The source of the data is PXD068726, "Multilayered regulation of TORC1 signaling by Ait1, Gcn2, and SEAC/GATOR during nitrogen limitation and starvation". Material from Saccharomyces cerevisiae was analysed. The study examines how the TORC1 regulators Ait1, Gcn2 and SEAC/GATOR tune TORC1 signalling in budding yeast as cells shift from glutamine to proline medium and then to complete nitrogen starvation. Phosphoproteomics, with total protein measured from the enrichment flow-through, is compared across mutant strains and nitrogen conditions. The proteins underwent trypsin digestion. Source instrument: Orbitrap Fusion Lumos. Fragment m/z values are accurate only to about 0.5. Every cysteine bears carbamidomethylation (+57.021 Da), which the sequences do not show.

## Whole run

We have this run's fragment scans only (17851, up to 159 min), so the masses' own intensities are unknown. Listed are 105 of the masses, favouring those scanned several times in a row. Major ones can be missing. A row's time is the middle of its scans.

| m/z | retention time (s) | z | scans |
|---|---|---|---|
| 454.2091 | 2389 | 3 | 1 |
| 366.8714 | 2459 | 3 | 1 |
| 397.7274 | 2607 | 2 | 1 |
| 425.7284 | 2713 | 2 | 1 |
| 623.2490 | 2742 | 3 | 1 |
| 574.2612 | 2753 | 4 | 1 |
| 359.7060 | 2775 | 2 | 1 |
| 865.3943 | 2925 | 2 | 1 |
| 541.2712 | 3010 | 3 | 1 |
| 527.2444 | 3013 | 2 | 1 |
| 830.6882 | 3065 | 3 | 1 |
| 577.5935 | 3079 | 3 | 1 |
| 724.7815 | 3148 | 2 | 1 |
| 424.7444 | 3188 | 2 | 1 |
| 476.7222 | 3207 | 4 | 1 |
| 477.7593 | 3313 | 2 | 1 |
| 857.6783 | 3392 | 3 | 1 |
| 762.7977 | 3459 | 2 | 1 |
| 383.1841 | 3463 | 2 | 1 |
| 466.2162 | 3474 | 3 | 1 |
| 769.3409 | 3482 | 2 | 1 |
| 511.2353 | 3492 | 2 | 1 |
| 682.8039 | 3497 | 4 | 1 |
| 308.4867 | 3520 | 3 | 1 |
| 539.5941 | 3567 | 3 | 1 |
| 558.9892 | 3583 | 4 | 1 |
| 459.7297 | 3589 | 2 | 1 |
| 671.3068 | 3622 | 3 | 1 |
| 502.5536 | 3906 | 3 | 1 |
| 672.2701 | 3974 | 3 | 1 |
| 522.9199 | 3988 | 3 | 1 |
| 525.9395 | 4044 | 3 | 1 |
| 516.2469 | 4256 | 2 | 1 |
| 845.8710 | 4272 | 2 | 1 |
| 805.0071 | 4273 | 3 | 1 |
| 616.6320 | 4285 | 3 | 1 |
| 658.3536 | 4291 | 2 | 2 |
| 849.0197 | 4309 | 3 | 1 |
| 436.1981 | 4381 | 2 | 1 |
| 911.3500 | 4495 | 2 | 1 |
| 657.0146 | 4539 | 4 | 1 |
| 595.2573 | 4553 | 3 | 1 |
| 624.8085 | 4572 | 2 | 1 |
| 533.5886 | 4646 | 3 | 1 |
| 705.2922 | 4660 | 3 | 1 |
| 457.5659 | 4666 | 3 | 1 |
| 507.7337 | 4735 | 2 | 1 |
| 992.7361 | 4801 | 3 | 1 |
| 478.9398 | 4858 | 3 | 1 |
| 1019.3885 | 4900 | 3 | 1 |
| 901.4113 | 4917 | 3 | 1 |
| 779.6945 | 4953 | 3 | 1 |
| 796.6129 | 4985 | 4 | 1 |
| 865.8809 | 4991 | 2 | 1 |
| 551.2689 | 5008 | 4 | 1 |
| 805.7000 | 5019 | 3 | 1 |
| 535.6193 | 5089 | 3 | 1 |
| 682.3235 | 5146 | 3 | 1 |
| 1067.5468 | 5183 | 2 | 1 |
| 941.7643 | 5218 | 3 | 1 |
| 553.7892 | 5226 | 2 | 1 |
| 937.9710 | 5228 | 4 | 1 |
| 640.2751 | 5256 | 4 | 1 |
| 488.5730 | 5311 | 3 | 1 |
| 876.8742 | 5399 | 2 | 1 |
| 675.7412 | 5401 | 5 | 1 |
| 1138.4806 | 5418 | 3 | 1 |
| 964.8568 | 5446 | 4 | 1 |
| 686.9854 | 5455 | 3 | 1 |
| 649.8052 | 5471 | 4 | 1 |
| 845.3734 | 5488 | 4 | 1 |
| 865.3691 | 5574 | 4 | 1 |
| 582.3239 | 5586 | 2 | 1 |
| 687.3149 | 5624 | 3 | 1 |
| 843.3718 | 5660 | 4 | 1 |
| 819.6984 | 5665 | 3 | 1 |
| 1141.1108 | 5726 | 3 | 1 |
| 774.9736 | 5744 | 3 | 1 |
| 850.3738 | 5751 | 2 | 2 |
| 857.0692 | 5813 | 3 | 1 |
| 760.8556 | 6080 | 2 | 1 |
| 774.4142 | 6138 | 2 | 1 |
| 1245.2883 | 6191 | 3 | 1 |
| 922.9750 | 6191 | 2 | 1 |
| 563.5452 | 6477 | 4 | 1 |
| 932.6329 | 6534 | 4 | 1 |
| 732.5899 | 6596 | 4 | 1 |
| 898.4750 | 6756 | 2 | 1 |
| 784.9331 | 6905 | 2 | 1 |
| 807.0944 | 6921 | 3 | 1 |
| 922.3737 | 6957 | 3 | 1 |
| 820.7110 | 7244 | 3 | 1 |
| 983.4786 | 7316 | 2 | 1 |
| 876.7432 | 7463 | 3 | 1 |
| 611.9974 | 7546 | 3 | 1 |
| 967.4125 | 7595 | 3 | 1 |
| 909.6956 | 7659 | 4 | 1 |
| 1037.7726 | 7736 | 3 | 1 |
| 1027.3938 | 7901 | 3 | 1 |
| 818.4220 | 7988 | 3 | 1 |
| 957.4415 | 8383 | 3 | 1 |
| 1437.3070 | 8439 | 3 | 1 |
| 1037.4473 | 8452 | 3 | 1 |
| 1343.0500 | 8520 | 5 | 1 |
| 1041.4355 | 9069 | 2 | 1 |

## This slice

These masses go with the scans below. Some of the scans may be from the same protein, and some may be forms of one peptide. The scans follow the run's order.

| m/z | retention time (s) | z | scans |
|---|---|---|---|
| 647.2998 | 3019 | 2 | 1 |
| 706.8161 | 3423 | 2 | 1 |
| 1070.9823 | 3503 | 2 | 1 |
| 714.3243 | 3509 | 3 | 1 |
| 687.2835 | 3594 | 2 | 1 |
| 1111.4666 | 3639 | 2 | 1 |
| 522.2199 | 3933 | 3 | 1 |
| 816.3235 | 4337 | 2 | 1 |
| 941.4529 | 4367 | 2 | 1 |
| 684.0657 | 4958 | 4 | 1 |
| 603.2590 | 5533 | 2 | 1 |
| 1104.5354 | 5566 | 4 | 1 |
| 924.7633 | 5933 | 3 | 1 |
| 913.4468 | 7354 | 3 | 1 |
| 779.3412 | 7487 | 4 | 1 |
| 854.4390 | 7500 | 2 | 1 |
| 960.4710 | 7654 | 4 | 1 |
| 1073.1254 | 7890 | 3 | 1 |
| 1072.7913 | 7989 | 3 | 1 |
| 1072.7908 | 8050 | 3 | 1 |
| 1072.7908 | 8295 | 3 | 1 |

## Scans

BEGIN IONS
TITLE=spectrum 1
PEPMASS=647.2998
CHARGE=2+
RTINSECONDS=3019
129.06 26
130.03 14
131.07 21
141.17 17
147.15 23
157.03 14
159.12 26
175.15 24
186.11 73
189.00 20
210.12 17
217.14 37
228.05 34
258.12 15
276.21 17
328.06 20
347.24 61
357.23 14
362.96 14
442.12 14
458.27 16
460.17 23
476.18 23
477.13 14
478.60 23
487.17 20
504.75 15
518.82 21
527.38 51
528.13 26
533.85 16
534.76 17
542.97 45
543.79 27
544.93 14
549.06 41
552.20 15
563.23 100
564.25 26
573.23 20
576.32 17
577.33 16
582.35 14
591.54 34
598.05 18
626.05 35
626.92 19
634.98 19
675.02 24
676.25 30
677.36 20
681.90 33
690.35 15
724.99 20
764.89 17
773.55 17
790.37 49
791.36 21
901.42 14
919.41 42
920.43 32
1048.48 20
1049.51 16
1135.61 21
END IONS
Fragment assignments:
ion	m/z
y1-H2O	129.06
a2	131.07
b2-H2O	141.17
y1	147.15
b2	159.12
b3-H2O	228.05
y2-H2O	258.12
y2	276.21
y3	347.24
b4-H2O	357.23
y4-H2O	458.27
y8^2+	460.17
y4	476.18
y5	563.23
y5 isotope	564.25
y6	676.25
y7	790.37
y7 isotope	791.36
y8-H2O	901.42
y8	919.41
y8 isotope	920.43
y9	1048.48
y9 isotope	1049.51
y10	1135.61
Peptide call: ASSEENISEAEK
Certainty: 99%
Protein: Eukaryotic initiation factor 4F subunit p150 (TIF4631, P39935)

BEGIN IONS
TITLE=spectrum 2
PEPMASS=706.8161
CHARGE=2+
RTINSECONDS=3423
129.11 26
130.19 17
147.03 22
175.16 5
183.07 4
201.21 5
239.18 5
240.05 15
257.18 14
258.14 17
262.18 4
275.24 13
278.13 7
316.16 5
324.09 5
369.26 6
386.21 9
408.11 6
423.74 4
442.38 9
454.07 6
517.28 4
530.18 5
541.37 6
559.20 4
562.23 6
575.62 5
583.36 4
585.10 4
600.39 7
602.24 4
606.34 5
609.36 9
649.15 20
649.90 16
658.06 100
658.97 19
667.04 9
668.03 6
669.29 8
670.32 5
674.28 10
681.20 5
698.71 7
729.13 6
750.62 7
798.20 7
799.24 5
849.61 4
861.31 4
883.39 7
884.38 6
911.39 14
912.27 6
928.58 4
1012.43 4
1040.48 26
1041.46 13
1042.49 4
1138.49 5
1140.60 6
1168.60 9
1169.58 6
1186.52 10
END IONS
Fragment assignments:
ion	m/z
y1-H2O	129.11
y1	147.03
b2-H2O	240.05
y2-H2O	257.18
b2	258.14
y2	275.24
y3-H2O	386.21
b5-NH3	583.36
b5	600.39
prec-H3PO4^2+	658.06
b8-H3PO4	911.39
b8-H3PO4 isotope	912.27
b9-H3PO4	1040.48
y8	1041.46
y8 isotope	1042.49
b10-H3PO4	1168.60
b10-H3PO4 isotope	1169.58
y10-H3PO4	1186.52
Peptide call: QENVEMPT(ph)EKK
Certainty: 95%
Protein: Uncharacterized protein (SCY_1760, A7A250)

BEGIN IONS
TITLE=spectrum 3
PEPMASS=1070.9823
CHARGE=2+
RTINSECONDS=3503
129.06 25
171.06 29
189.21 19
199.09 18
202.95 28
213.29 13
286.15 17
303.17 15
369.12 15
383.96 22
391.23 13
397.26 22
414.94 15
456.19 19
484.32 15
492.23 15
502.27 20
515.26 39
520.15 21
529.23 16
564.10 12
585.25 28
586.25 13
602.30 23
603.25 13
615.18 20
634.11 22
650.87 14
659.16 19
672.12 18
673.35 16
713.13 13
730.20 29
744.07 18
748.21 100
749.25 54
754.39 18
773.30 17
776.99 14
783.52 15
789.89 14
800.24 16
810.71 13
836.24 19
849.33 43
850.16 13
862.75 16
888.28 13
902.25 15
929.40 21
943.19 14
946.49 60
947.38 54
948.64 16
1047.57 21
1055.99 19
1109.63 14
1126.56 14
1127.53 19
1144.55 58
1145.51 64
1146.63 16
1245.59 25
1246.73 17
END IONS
Fragment assignments:
ion	m/z
y1-H2O	129.06
a5	492.23
y10-H2O^2+	515.26
b5	520.15
y7	748.21
y7 isotope	749.25
y8	849.33
y8 isotope	850.16
y9-NH3	929.40
y9	946.49
y10	1047.57
y11-H2O	1126.56
y11-NH3	1127.53
y11	1144.55
y12	1245.59
y12 isotope	1246.73
Peptide call: ETSDSTSTSTPTPTPSTNDSK
Certainty: 90%
Protein: Eukaryotic initiation factor 4F subunit p150 (TIF4631, P39935)

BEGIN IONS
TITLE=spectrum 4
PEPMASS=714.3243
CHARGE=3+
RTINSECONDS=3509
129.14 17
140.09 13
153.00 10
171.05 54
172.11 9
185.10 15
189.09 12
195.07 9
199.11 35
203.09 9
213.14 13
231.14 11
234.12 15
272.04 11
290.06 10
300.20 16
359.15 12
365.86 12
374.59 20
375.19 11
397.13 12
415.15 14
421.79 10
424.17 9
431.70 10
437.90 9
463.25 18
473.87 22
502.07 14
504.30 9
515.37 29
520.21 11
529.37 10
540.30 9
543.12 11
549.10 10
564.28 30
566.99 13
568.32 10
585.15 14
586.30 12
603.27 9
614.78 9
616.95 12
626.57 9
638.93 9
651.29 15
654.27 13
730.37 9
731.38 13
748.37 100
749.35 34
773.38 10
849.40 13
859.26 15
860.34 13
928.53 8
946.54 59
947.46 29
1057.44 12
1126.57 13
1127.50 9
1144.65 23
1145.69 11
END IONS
The same neutral mass as scan 3, at another charge and at about the same time. The peaks in common include that scan's b5, y7, y8, y9 and y11.
Fragment assignments:
ion	m/z
y1-H2O	129.14
a2	203.09
b2-H2O	213.14
b2	231.14
y2	234.12
a3	290.06
b4-H2O	415.15
y4	463.25
y9^2+	473.87
b5	520.21
y5	564.28
b6-H2O	603.27
y6	651.29
y7-H2O	730.37
y7-NH3	731.38
y7	748.37
y7 isotope	749.35
y8	849.40
y9	946.54
y9 isotope	947.46
y11-H2O	1126.57
y11-H2O isotope	1127.50
y11	1144.65
y11 isotope	1145.69
Peptide call: ETSDSTSTSTPTPTPSTNDSK
Certainty: 99%
Protein: Eukaryotic initiation factor 4F subunit p150 (TIF4631, P39935)

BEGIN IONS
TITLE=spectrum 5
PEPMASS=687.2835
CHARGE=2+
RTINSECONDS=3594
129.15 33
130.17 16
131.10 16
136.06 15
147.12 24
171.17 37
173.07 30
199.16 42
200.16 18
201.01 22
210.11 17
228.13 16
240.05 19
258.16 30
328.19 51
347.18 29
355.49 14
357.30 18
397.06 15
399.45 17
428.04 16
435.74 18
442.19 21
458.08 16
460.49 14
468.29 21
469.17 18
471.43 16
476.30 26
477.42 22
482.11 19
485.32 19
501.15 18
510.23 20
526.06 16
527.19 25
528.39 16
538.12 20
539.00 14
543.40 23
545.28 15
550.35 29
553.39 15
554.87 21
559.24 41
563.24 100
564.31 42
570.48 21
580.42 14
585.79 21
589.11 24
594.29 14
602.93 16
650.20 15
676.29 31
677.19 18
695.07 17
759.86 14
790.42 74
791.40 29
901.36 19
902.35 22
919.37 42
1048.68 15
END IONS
Compared with scan 1, this peptide measures about 79.97 Da heavier. The peaks in common include scan 1's y1, y3, y4, y5, y6, y7 and y8.
Fragment assignments:
ion	m/z
y1-H2O	129.15
y1	147.12
b3-H3PO4	228.13
y2-H2O	258.16
y3	347.18
y4	476.30
y5-H2O	545.28
y10-H3PO4^2+	559.24
y5	563.24
y5 isotope	564.31
y11-H3PO4^2+	602.93
y6	676.29
y6 isotope	677.19
y7	790.42
y7 isotope	791.40
y8	919.37
Peptide call: ASS(ph)EENISEAEK
Certainty: 70%
Next best: AS(ph)SEENISEAEK [30%]
Protein: Eukaryotic initiation factor 4F subunit p150 (TIF4631, P39935)

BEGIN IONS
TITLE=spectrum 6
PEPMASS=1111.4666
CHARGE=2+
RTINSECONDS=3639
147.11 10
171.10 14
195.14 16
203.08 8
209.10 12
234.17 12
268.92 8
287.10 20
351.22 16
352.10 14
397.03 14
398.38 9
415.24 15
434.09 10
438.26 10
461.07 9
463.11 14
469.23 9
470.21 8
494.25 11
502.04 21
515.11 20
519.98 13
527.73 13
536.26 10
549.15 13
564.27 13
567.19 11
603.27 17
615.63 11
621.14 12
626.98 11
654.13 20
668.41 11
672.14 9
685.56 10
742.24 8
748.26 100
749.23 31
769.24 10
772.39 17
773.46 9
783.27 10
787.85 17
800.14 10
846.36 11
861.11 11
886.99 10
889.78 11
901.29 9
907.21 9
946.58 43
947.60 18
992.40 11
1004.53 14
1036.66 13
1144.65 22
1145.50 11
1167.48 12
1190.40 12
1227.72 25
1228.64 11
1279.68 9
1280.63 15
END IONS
Fragment assignments:
ion	m/z
y1	147.11
a2	203.08
y2	234.17
b4-H2O	415.24
y4	463.11
b5-H2O	502.04
y5	564.27
b6-H2O	603.27
b6	621.14
y7	748.26
y7 isotope	749.23
y9	946.58
y9 isotope	947.60
y11	1144.65
y11 isotope	1145.50
y12-H3PO4	1227.72
y12-H3PO4 isotope	1228.64
Peptide call: ETSDSTSTST(ph)PTPTPSTNDSK picked at isotope +1
Certainty: 50%
Next best: ETSDSTS(ph)TSTPTPTPSTNDSK picked at isotope +1 [10%]; ETSDSTSTS(ph)TPTPTPSTNDSK picked at isotope +1 [10%]; ETSDSTST(ph)STPTPTPSTNDSK picked at isotope +1 [10%]; something unlisted [20%]
Protein: Eukaryotic initiation factor 4F subunit p150 (TIF4631, P39935), if the peptide is right

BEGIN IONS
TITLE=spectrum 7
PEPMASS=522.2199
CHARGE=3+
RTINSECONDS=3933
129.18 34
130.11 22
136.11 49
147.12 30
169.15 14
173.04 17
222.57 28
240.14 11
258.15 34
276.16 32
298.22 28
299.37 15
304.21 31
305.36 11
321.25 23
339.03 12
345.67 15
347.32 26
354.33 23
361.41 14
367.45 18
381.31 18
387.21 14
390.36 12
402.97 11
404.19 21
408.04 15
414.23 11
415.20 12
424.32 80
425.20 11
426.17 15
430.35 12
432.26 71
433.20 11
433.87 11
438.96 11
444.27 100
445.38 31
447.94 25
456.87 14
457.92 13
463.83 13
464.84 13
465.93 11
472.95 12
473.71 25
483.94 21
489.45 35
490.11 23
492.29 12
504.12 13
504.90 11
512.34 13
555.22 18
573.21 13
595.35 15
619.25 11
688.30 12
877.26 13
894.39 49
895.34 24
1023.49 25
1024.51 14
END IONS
Fragment assignments:
ion	m/z
a1 or y1-H2O	129.18
imm. Y	136.11
y1	147.12
y2-H2O	258.15
y2	276.16
b4^2+	298.22
b2	304.21
y3	347.32
b6-H3PO4^2+	390.36
a3	404.19
b3-H2O	414.23
b3-NH3	415.20
b6-H2O^2+	430.35
b3	432.26
b3 isotope	433.20
y4	444.27
y4 isotope	445.38
b7-H3PO4^2+	447.94
prec-H3PO4^3+	489.45
b8-H3PO4^2+	512.34
y5	573.21
b4	595.35
y6	688.30
b6	877.26
b7-H3PO4	894.39
b7-H3PO4 isotope	895.34
Peptide call: RFQYS(ph)DDEPAEK
Certainty: 99%
Protein: Nucleoporin POM152 (POM152, P39685)

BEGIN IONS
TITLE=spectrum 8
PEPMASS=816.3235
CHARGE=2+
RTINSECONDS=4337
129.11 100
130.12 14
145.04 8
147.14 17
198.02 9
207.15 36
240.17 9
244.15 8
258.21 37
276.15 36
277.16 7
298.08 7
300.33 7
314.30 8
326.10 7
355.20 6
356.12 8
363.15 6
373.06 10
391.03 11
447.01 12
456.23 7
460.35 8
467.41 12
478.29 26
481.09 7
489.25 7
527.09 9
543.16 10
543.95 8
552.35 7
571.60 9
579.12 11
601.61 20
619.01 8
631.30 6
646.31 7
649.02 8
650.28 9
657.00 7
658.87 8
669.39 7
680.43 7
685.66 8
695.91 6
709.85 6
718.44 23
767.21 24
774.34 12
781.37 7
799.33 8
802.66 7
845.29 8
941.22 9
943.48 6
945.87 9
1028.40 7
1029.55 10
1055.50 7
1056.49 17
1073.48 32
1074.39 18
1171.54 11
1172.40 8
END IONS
Fragment assignments:
ion	m/z
y1-H2O	129.11
y1	147.14
a2	207.15
y2-H2O	258.21
y2	276.15
b3	363.15
y3	391.03
y4-H2O	460.35
y4	478.29
b5	631.30
y11-H3PO4^2+	650.28
prec-H3PO4^2+	767.21
y7-H3PO4	774.34
b8-H3PO4	943.48
b9-H3PO4	1056.49
y10-H3PO4	1171.54
y10-H3PO4 isotope	1172.40
Peptide call: SFKS(ph)TES(ph)NISDEK
Certainty: 65%
Next best: SFKST(ph)ES(ph)NISDEK [10%]; SFKS(ph)T(ph)ESNISDEK [10%]; SFKS(ph)TESNIS(ph)DEK [5%]
Protein: Nucleoporin POM152 (POM152, P39685)

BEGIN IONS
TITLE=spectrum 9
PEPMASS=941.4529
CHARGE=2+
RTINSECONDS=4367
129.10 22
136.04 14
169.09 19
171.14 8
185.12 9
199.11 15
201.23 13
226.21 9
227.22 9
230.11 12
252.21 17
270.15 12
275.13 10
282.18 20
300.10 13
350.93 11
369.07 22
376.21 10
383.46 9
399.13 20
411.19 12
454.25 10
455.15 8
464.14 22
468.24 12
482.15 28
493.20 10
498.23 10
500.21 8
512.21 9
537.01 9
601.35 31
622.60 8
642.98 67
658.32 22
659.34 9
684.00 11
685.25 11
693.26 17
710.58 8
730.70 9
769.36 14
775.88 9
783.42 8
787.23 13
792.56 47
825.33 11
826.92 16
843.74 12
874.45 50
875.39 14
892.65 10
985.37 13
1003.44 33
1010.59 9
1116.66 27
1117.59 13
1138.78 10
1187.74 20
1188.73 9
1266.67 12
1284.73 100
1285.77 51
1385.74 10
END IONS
Fragment assignments:
ion	m/z
y1-H2O	129.10
b2	201.23
b3-H3PO4	270.15
y2	275.13
y3	376.21
b4-H3PO4	399.13
b5-H3PO4	500.21
y5	601.35
y12^2+	642.98
y6	658.32
y6 isotope	659.34
y7-H2O	769.36
y7	787.23
y15-H3PO4^2+	792.56
y8	874.45
y8 isotope	875.39
prec-H3PO4^2+	892.65
y9	1003.44
y10	1116.66
y10 isotope	1117.59
y11	1187.74
y11 isotope	1188.73
y12-H2O	1266.67
y12	1284.73
y12 isotope	1285.77
y13	1385.74
Peptide call: LSS(ph)ETPALESEGPQTKK
Certainty: 80%
Next best: LSSET(ph)PALESEGPQTKK [15%]
Protein: Multisite-specific tRNA:(cytosine-C(5))-methyltransferase (NCL1, P38205)

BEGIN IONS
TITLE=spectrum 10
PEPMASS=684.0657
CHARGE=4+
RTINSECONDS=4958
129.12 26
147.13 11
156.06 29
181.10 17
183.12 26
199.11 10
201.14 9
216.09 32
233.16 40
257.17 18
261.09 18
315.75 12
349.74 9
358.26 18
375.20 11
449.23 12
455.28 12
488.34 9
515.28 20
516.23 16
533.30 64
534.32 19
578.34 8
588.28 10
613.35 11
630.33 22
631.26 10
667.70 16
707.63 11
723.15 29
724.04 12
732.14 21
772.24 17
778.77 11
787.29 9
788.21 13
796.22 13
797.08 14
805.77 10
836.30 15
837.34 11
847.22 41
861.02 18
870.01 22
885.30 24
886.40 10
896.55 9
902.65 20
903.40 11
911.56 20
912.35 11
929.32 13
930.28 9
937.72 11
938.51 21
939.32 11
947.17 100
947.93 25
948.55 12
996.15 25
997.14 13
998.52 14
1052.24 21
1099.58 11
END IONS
Fragment assignments:
ion	m/z
y1	147.13
a2	233.16
y2-H2O	257.17
b2	261.09
y4	449.23
b5	533.30
b5 isotope	534.32
y5	578.34
b6-NH3	613.35
b6	630.33
b6 isotope	631.26
y7 or b16-H3PO4^2+	836.30
y15-H3PO4^2+	847.22
b16^2+	885.30
y16-H3PO4^2+	911.56
y17-H3PO4^2+	947.17
y17^2+	996.15
y19-H3PO4^2+ or y18^2+	1052.24
Peptide call: LFGTNPIAETEES(ph)GNEKEEESSKK
Certainty: 90%
Protein: Nucleolar protein 12 (NOP12, Q08208)

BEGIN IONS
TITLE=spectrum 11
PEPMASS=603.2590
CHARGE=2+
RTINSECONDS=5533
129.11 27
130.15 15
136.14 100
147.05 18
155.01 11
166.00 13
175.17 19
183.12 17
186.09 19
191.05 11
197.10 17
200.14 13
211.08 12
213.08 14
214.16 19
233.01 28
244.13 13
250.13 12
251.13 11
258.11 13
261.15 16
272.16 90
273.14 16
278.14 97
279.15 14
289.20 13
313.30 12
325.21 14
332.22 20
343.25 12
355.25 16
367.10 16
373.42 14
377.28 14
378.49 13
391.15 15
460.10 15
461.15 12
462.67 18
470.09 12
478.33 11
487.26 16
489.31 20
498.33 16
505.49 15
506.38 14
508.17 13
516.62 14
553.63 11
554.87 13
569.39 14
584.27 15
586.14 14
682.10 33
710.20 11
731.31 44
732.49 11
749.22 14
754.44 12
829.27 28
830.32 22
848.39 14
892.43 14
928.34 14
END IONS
Fragment assignments:
ion	m/z
y1	175.17
a2	250.13
b2-NH3	261.15
y2	272.16
b2	278.14
y3-H3PO4	355.25
b3	377.28
y5-H3PO4	584.27
y5	682.10
y6-H3PO4	731.31
y6-H3PO4 isotope	732.49
y6	829.27
y7	928.34
Peptide call: YNVFNDT(ph)PR
Certainty: 99%
Protein: Nucleoporin POM152 (POM152, P39685)

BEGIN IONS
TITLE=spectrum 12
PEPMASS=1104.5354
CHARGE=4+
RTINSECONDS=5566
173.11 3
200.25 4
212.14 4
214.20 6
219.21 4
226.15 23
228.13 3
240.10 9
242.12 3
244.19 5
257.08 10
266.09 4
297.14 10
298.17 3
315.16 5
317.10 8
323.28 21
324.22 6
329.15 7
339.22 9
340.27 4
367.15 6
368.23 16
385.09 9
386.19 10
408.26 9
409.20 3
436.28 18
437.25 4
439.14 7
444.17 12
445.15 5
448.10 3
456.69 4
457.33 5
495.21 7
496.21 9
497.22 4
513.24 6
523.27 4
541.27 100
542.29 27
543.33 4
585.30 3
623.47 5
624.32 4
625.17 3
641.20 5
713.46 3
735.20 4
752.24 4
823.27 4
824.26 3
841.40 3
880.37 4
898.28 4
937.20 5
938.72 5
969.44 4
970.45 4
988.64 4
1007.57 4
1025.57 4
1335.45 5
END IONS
Fragment assignments:
ion	m/z
y2	219.21
b3-H2O	226.15
b3	244.19
b4-H2O	297.14
b4	315.16
y3-H2O	329.15
b5-H2O	368.23
b5	386.19
b6-H2O	439.14
y4	444.17
y4 isotope	445.15
b6	457.33
y5-H2O	523.27
y5	541.27
y5 isotope	542.29
b7	585.30
b8	713.46
b9	841.40
b10	969.44
Peptide call: AATAAAQQQQQQQQQQQQQQQQHQTQSISNDMQVPPQIS
Certainty: 90%
Protein: Cyclin-dependent kinases regulatory subunit (CKS1, P20486)

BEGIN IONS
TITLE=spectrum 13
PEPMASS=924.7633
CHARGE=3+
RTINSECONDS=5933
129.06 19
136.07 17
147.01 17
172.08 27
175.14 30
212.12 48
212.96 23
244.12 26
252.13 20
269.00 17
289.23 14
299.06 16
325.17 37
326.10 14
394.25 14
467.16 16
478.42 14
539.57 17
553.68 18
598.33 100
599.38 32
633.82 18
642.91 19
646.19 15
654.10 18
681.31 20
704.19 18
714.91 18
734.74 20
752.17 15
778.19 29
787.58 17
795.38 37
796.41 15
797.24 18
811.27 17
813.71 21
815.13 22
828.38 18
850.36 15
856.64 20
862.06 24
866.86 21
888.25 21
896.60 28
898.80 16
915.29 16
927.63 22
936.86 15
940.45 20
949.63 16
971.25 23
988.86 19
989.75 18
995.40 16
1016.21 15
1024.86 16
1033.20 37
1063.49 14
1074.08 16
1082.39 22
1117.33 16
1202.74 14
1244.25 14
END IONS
Fragment assignments:
ion	m/z
b2	172.08
y1	175.14
b3-NH3	269.00
y2	289.23
y5	598.33
y5 isotope	599.38
y6-H3PO4	681.31
y7-H3PO4	795.38
y15^2+	866.86
y17-H3PO4^2+	896.60
b18^2+	940.45
y19-H3PO4^2+	1033.20
y19^2+	1082.39
y22^2+	1244.25
Peptide call: NGNPNIWSSAGNSNTDHLNT(ph)PIVNR
Certainty: 50%
Next best: NGNPNIWSS(ph)AGNSNTDHLNTPIVNR [15%]; NGNPNIWSSAGNSNT(ph)DHLNTPIVNR [10%]; NGNPNIWSSAGNS(ph)NTDHLNTPIVNR [10%]; something unlisted [15%]
Protein: mRNA-binding protein PUF2 (PUF2, Q12221)

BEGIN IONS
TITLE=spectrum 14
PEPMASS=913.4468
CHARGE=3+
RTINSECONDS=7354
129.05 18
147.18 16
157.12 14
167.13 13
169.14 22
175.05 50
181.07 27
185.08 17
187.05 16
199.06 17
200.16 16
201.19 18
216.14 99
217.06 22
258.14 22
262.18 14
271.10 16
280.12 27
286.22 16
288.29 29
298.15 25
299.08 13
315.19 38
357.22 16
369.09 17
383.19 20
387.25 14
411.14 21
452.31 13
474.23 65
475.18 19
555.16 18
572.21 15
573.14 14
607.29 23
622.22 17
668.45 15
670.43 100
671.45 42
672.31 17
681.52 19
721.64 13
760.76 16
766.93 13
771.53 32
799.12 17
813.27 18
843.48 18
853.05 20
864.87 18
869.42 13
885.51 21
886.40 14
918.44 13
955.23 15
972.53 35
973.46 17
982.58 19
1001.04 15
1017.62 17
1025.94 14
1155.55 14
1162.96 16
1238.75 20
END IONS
Fragment assignments:
ion	m/z
y1-H2O	157.12
y1	175.05
b2-NH3	199.06
b2	216.14
y2	288.29
b3-NH3	298.15
b3	315.19
y3	387.25
y4	474.23
y4 isotope	475.18
b6	572.21
y6	670.43
y6 isotope	671.45
y7	771.53
b9	869.42
y8	885.51
y8 isotope	886.40
b18-H2O^2+	918.44
y9	972.53
y9 isotope	973.46
b10	982.58
b20-H2O^2+	1025.94
y11-H3PO4	1155.55
Peptide call: SQVGEAPSLLSSNNTS(ph)NSNTPVSVIR
Certainty: 50%
Next best: SQVGEAPSLLSSNNT(ph)SNSNTPVSVIR [20%]; SQVGEAPSLLS(ph)SNNTSNSNTPVSVIR [10%]; SQVGEAPSLLSS(ph)NNTSNSNTPVSVIR [10%]
Protein: Protein PTI1 (PTI1, P39927)

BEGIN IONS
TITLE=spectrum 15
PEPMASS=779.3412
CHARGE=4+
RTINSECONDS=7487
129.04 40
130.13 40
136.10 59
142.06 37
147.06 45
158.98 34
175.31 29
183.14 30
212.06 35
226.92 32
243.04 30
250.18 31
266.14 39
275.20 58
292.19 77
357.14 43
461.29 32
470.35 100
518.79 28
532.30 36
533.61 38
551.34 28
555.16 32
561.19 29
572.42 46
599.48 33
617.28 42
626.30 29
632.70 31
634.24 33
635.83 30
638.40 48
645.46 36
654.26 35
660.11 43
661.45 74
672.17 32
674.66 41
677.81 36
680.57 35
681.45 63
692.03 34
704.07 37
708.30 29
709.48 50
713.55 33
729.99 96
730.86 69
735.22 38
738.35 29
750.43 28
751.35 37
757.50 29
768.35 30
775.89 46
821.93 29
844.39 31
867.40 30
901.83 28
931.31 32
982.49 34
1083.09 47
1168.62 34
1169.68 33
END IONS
Fragment assignments: -
Peptide call: no confident match

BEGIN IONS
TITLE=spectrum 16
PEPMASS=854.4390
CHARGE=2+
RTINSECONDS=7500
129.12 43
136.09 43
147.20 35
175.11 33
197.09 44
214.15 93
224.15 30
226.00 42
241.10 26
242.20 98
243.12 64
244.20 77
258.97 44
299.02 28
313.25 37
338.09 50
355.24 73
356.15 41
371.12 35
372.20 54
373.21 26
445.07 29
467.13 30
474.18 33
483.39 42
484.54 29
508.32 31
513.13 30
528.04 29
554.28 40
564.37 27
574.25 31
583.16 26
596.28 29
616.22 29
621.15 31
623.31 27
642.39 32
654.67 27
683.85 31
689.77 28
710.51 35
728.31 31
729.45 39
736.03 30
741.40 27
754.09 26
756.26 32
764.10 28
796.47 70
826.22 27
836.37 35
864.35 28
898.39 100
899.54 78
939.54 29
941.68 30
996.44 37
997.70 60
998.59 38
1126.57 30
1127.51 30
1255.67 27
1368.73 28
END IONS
Fragment assignments:
ion	m/z
y1-H2O	129.12
y1	147.20
a2	214.15
b2-H2O	224.15
b2	242.20
y2	244.20
y3-H3PO4	313.25
b3	355.24
y5-H3PO4	483.39
y6-H3PO4	554.28
b5-NH3	596.28
a7	741.40
y8	826.22
y9	939.54
y10	996.44
y12-H3PO4	1126.57
y13-H3PO4	1255.67
y14-H3PO4	1368.73
Peptide call: QLLEEVGLSSAGIS(ph)PK
Certainty: 99%
Protein: mRNA-binding protein PUF2 (PUF2, Q12221)

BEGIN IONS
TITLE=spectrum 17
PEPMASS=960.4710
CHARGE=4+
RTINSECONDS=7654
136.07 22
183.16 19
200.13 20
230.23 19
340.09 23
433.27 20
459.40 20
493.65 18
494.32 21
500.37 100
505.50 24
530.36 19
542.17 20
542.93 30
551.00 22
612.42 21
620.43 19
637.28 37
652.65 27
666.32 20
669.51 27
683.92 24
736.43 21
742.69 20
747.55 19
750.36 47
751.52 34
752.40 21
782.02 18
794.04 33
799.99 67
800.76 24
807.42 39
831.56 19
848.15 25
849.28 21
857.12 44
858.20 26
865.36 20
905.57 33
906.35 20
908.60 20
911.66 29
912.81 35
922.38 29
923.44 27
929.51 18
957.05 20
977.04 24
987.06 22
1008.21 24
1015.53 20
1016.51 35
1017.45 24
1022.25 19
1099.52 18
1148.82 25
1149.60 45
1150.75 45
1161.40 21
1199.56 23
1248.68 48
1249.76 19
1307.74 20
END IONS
Fragment assignments:
ion	m/z
b2-H3PO4	183.16
b4-H3PO4 or y7^2+	433.27
y4	500.37
b9-H3PO4^2+	542.93
y5	637.28
b11^2+	683.92
y6	750.36
b15-H3PO4^2+	799.99
y7	865.36
b16^2+	905.57
y8	922.38
y18^2+	1015.53
y10	1149.60
y11	1248.68
y11 isotope	1249.76
Peptide call: S(ph)ILHT(ph)IRNSIASGADLPIENDNVVNLGDLHPNNR
Certainty: 55%
Next best: S(ph)ILHTIRNS(ph)IASGADLPIENDNVVNLGDLHPNNR [20%]; SILHT(ph)IRNS(ph)IASGADLPIENDNVVNLGDLHPNNR [5%]; something unlisted [20%]
Protein: DASH complex subunit DAM1 (DAM1, P53267), if the peptide is right

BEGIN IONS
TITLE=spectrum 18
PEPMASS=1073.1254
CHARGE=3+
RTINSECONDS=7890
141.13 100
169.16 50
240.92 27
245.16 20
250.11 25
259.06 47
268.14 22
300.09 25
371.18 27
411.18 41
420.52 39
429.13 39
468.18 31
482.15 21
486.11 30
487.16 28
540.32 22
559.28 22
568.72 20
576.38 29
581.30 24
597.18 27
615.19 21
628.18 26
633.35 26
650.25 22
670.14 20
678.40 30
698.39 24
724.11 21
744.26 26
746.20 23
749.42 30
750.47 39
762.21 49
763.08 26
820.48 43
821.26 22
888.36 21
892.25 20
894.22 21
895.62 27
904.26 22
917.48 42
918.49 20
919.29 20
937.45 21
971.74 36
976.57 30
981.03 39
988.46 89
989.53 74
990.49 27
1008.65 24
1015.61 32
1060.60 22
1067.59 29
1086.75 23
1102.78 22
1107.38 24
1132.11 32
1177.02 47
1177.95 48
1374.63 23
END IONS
Fragment assignments:
ion	m/z
a2	141.13
b2	169.16
b7	749.42
y7-H3PO4	762.21
y7-H3PO4 isotope	763.08
b18-H2O^2+	895.62
b9	917.48
b9 isotope	918.49
b10	988.46
b11-H2O	1067.59
b14	1374.63
Peptide call: APPPKEEPAAPTSTATNM(ox)FSALMGES(ph)DDEE picked at isotope +1
Certainty: 60%
Next best: APPPKEEPAAPTSTATNM(ox)FS(ph)ALMGESDDEE picked at isotope +1 [10%]; APPPKEEPAAPTS(ph)TATNM(ox)FSALMGESDDEE picked at isotope +1 [5%]; something unlisted [25%]
Protein: Eukaryotic initiation factor 4F subunit p150 (TIF4631, P39935), if the peptide is right

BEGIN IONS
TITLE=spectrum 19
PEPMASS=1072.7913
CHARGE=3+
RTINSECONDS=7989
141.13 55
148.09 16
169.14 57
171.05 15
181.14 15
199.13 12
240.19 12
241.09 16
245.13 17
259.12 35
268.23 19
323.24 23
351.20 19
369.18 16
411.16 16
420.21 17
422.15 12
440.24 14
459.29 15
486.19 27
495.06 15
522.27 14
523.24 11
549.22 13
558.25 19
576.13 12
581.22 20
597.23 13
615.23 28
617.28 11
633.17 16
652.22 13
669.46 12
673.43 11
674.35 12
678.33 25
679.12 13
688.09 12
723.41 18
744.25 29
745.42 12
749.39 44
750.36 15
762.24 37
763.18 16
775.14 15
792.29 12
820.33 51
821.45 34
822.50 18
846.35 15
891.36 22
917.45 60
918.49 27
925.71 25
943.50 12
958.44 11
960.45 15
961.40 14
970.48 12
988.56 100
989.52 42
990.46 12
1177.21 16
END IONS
Fragment assignments:
ion	m/z
a2	141.13
y1	148.09
b2	169.14
y2-H2O	259.12
b9^2+	459.29
b10^2+	495.06
y5-H3PO4	576.13
y5	674.35
b14^2+	688.09
b15^2+	723.41
b7	749.39
b7 isotope	750.36
y7-H3PO4	762.24
y7-H3PO4 isotope	763.18
b8	846.35
b9	917.45
b9 isotope	918.49
b10	988.56
b10 isotope	989.52
Peptide call: APPPKEEPAAPTSTATNMFSALM(ox)GES(ph)DDEE
Certainty: 45%
Next best: APPPKEEPAAPTSTATNM(ox)FSALMGES(ph)DDEE [35%]; something unlisted [20%]
Protein: Eukaryotic initiation factor 4F subunit p150 (TIF4631, P39935), if the peptide is right

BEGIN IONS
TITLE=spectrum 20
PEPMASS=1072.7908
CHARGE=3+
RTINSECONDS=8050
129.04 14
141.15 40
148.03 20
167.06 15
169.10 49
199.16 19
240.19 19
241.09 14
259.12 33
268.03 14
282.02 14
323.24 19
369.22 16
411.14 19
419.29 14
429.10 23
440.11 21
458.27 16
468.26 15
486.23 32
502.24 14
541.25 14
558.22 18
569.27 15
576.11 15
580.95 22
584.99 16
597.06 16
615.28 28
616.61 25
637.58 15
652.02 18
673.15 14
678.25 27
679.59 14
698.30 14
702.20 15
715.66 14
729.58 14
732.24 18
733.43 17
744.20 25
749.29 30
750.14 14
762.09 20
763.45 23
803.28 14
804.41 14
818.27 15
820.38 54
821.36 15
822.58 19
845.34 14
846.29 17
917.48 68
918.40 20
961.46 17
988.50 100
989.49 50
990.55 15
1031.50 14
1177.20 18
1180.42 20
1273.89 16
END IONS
Fragment assignments:
ion	m/z
a2	141.15
y1	148.03
b2	169.10
y2-H2O	259.12
y5-H3PO4	576.11
b13^2+	637.58
b7	749.29
b7 isotope	750.14
y6	803.28
b8	846.29
b9	917.48
b9 isotope	918.40
b10	988.50
b10 isotope	989.49
y11-H3PO4	1180.42
Peptide call: APPPKEEPAAPTSTATNMFSALM(ox)GES(ph)DDEE
Certainty: 55%
Next best: APPPKEEPAAPTSTATNMFS(ph)ALM(ox)GESDDEE [10%]; APPPKEEPAAPTS(ph)TATNMFSALM(ox)GESDDEE [5%]; APPPKEEPAAPTST(ph)ATNMFSALM(ox)GESDDEE [5%]; something unlisted [25%]
Protein: Eukaryotic initiation factor 4F subunit p150 (TIF4631, P39935), if the peptide is right

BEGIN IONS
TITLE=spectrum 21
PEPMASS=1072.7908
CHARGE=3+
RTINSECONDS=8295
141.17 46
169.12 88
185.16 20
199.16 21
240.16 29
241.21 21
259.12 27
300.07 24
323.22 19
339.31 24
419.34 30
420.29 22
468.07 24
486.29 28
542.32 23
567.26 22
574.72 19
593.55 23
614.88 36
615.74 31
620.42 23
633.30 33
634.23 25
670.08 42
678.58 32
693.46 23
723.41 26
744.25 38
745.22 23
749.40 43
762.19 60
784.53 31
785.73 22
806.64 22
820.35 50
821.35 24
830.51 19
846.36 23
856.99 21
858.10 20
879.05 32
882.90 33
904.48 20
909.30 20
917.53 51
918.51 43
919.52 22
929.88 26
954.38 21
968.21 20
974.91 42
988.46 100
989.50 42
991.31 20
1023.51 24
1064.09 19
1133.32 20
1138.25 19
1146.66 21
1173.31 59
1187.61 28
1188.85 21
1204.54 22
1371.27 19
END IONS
Fragment assignments:
ion	m/z
a2	141.17
b2	169.12
y2-H2O	259.12
b6	620.42
b15^2+	723.41
b7	749.40
y7-H3PO4	762.19
b8	846.36
b18^2+	904.48
b9	917.53
b10	988.46
b10 isotope	989.50
y8	991.31
Peptide call: APPPKEEPAAPTSTATNM(ox)FSALMGES(ph)DDEE
Certainty: 85%
Next best: something unlisted [15%]
Protein: Eukaryotic initiation factor 4F subunit p150 (TIF4631, P39935)

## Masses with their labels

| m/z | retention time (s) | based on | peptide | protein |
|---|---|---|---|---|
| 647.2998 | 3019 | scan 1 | ASSEENISEAEK | TIF4631 |
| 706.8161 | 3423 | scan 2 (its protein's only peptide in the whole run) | QENVEMPT(ph)EKK | Uncharacterized protein (A7A250) (rests on one peptide) |
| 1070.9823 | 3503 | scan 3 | ETSDSTSTSTPTPTPSTNDSK | TIF4631 |
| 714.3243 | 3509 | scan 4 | ETSDSTSTSTPTPTPSTNDSK | TIF4631 |
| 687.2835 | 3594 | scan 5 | ASS(ph)EENISEAEK (site uncertain) | TIF4631 |
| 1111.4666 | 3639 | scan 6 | ETSDSTSTST(ph)PTPTPSTNDSK picked at isotope +1 (uncertain) | TIF4631, if the peptide is right |
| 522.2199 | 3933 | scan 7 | RFQYS(ph)DDEPAEK | POM152 |
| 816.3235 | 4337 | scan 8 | SFKS(ph)TES(ph)NISDEK (site uncertain) | POM152 |
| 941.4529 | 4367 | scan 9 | LSS(ph)ETPALESEGPQTKK (site uncertain) | NCL1 |
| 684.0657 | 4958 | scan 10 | LFGTNPIAETEES(ph)GNEKEEESSKK | NOP12 |
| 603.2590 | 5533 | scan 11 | YNVFNDT(ph)PR | POM152 |
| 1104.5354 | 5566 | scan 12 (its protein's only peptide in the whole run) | AATAAAQQQQQQQQQQQQQQQQHQTQSISNDMQVPPQIS | CKS1 (rests on one peptide) |
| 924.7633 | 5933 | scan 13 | NGNPNIWSSAGNSNTDHLNT(ph)PIVNR (site uncertain) | PUF2 |
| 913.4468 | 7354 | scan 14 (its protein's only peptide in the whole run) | SQVGEAPSLLSSNNTS(ph)NSNTPVSVIR (site uncertain) | PTI1 (rests on one peptide) |
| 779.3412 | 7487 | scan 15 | unknown | - |
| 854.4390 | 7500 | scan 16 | QLLEEVGLSSAGIS(ph)PK | PUF2 |
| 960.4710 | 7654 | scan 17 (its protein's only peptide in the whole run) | S(ph)ILHT(ph)IRNSIASGADLPIENDNVVNLGDLHPNNR (uncertain) | DAM1, if the peptide is right (rests on one peptide) |
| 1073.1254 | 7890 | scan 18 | APPPKEEPAAPTSTATNM(ox)FSALMGES(ph)DDEE picked at isotope +1 (uncertain) | TIF4631, if the peptide is right |
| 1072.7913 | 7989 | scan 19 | APPPKEEPAAPTSTATNMFSALM(ox)GES(ph)DDEE (only a guess) | TIF4631, if the peptide is right |
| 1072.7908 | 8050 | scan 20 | APPPKEEPAAPTSTATNMFSALM(ox)GES(ph)DDEE (uncertain) | TIF4631, if the peptide is right |
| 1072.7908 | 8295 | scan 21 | APPPKEEPAAPTSTATNM(ox)FSALMGES(ph)DDEE | TIF4631 |

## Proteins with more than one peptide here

- Scans 1, 3, 4, 5 and 21: 3 peptides of Eukaryotic initiation factor 4F subunit p150 (TIF4631, P39935). These scans cover residues 172-204 and 923-952 of its 952 residues. Scans 6, 18, 19 and 20 may belong here too.
- Scans 7, 8 and 11: 3 peptides of Nucleoporin POM152 (POM152, P39685). These scans cover residues 5-13, 41-52 and 60-72 of its 1337 residues.
- Scans 13 and 16: 2 peptides of mRNA-binding protein PUF2 (PUF2, Q12221). These scans cover residues 217-241 and 863-878 of its 1075 residues.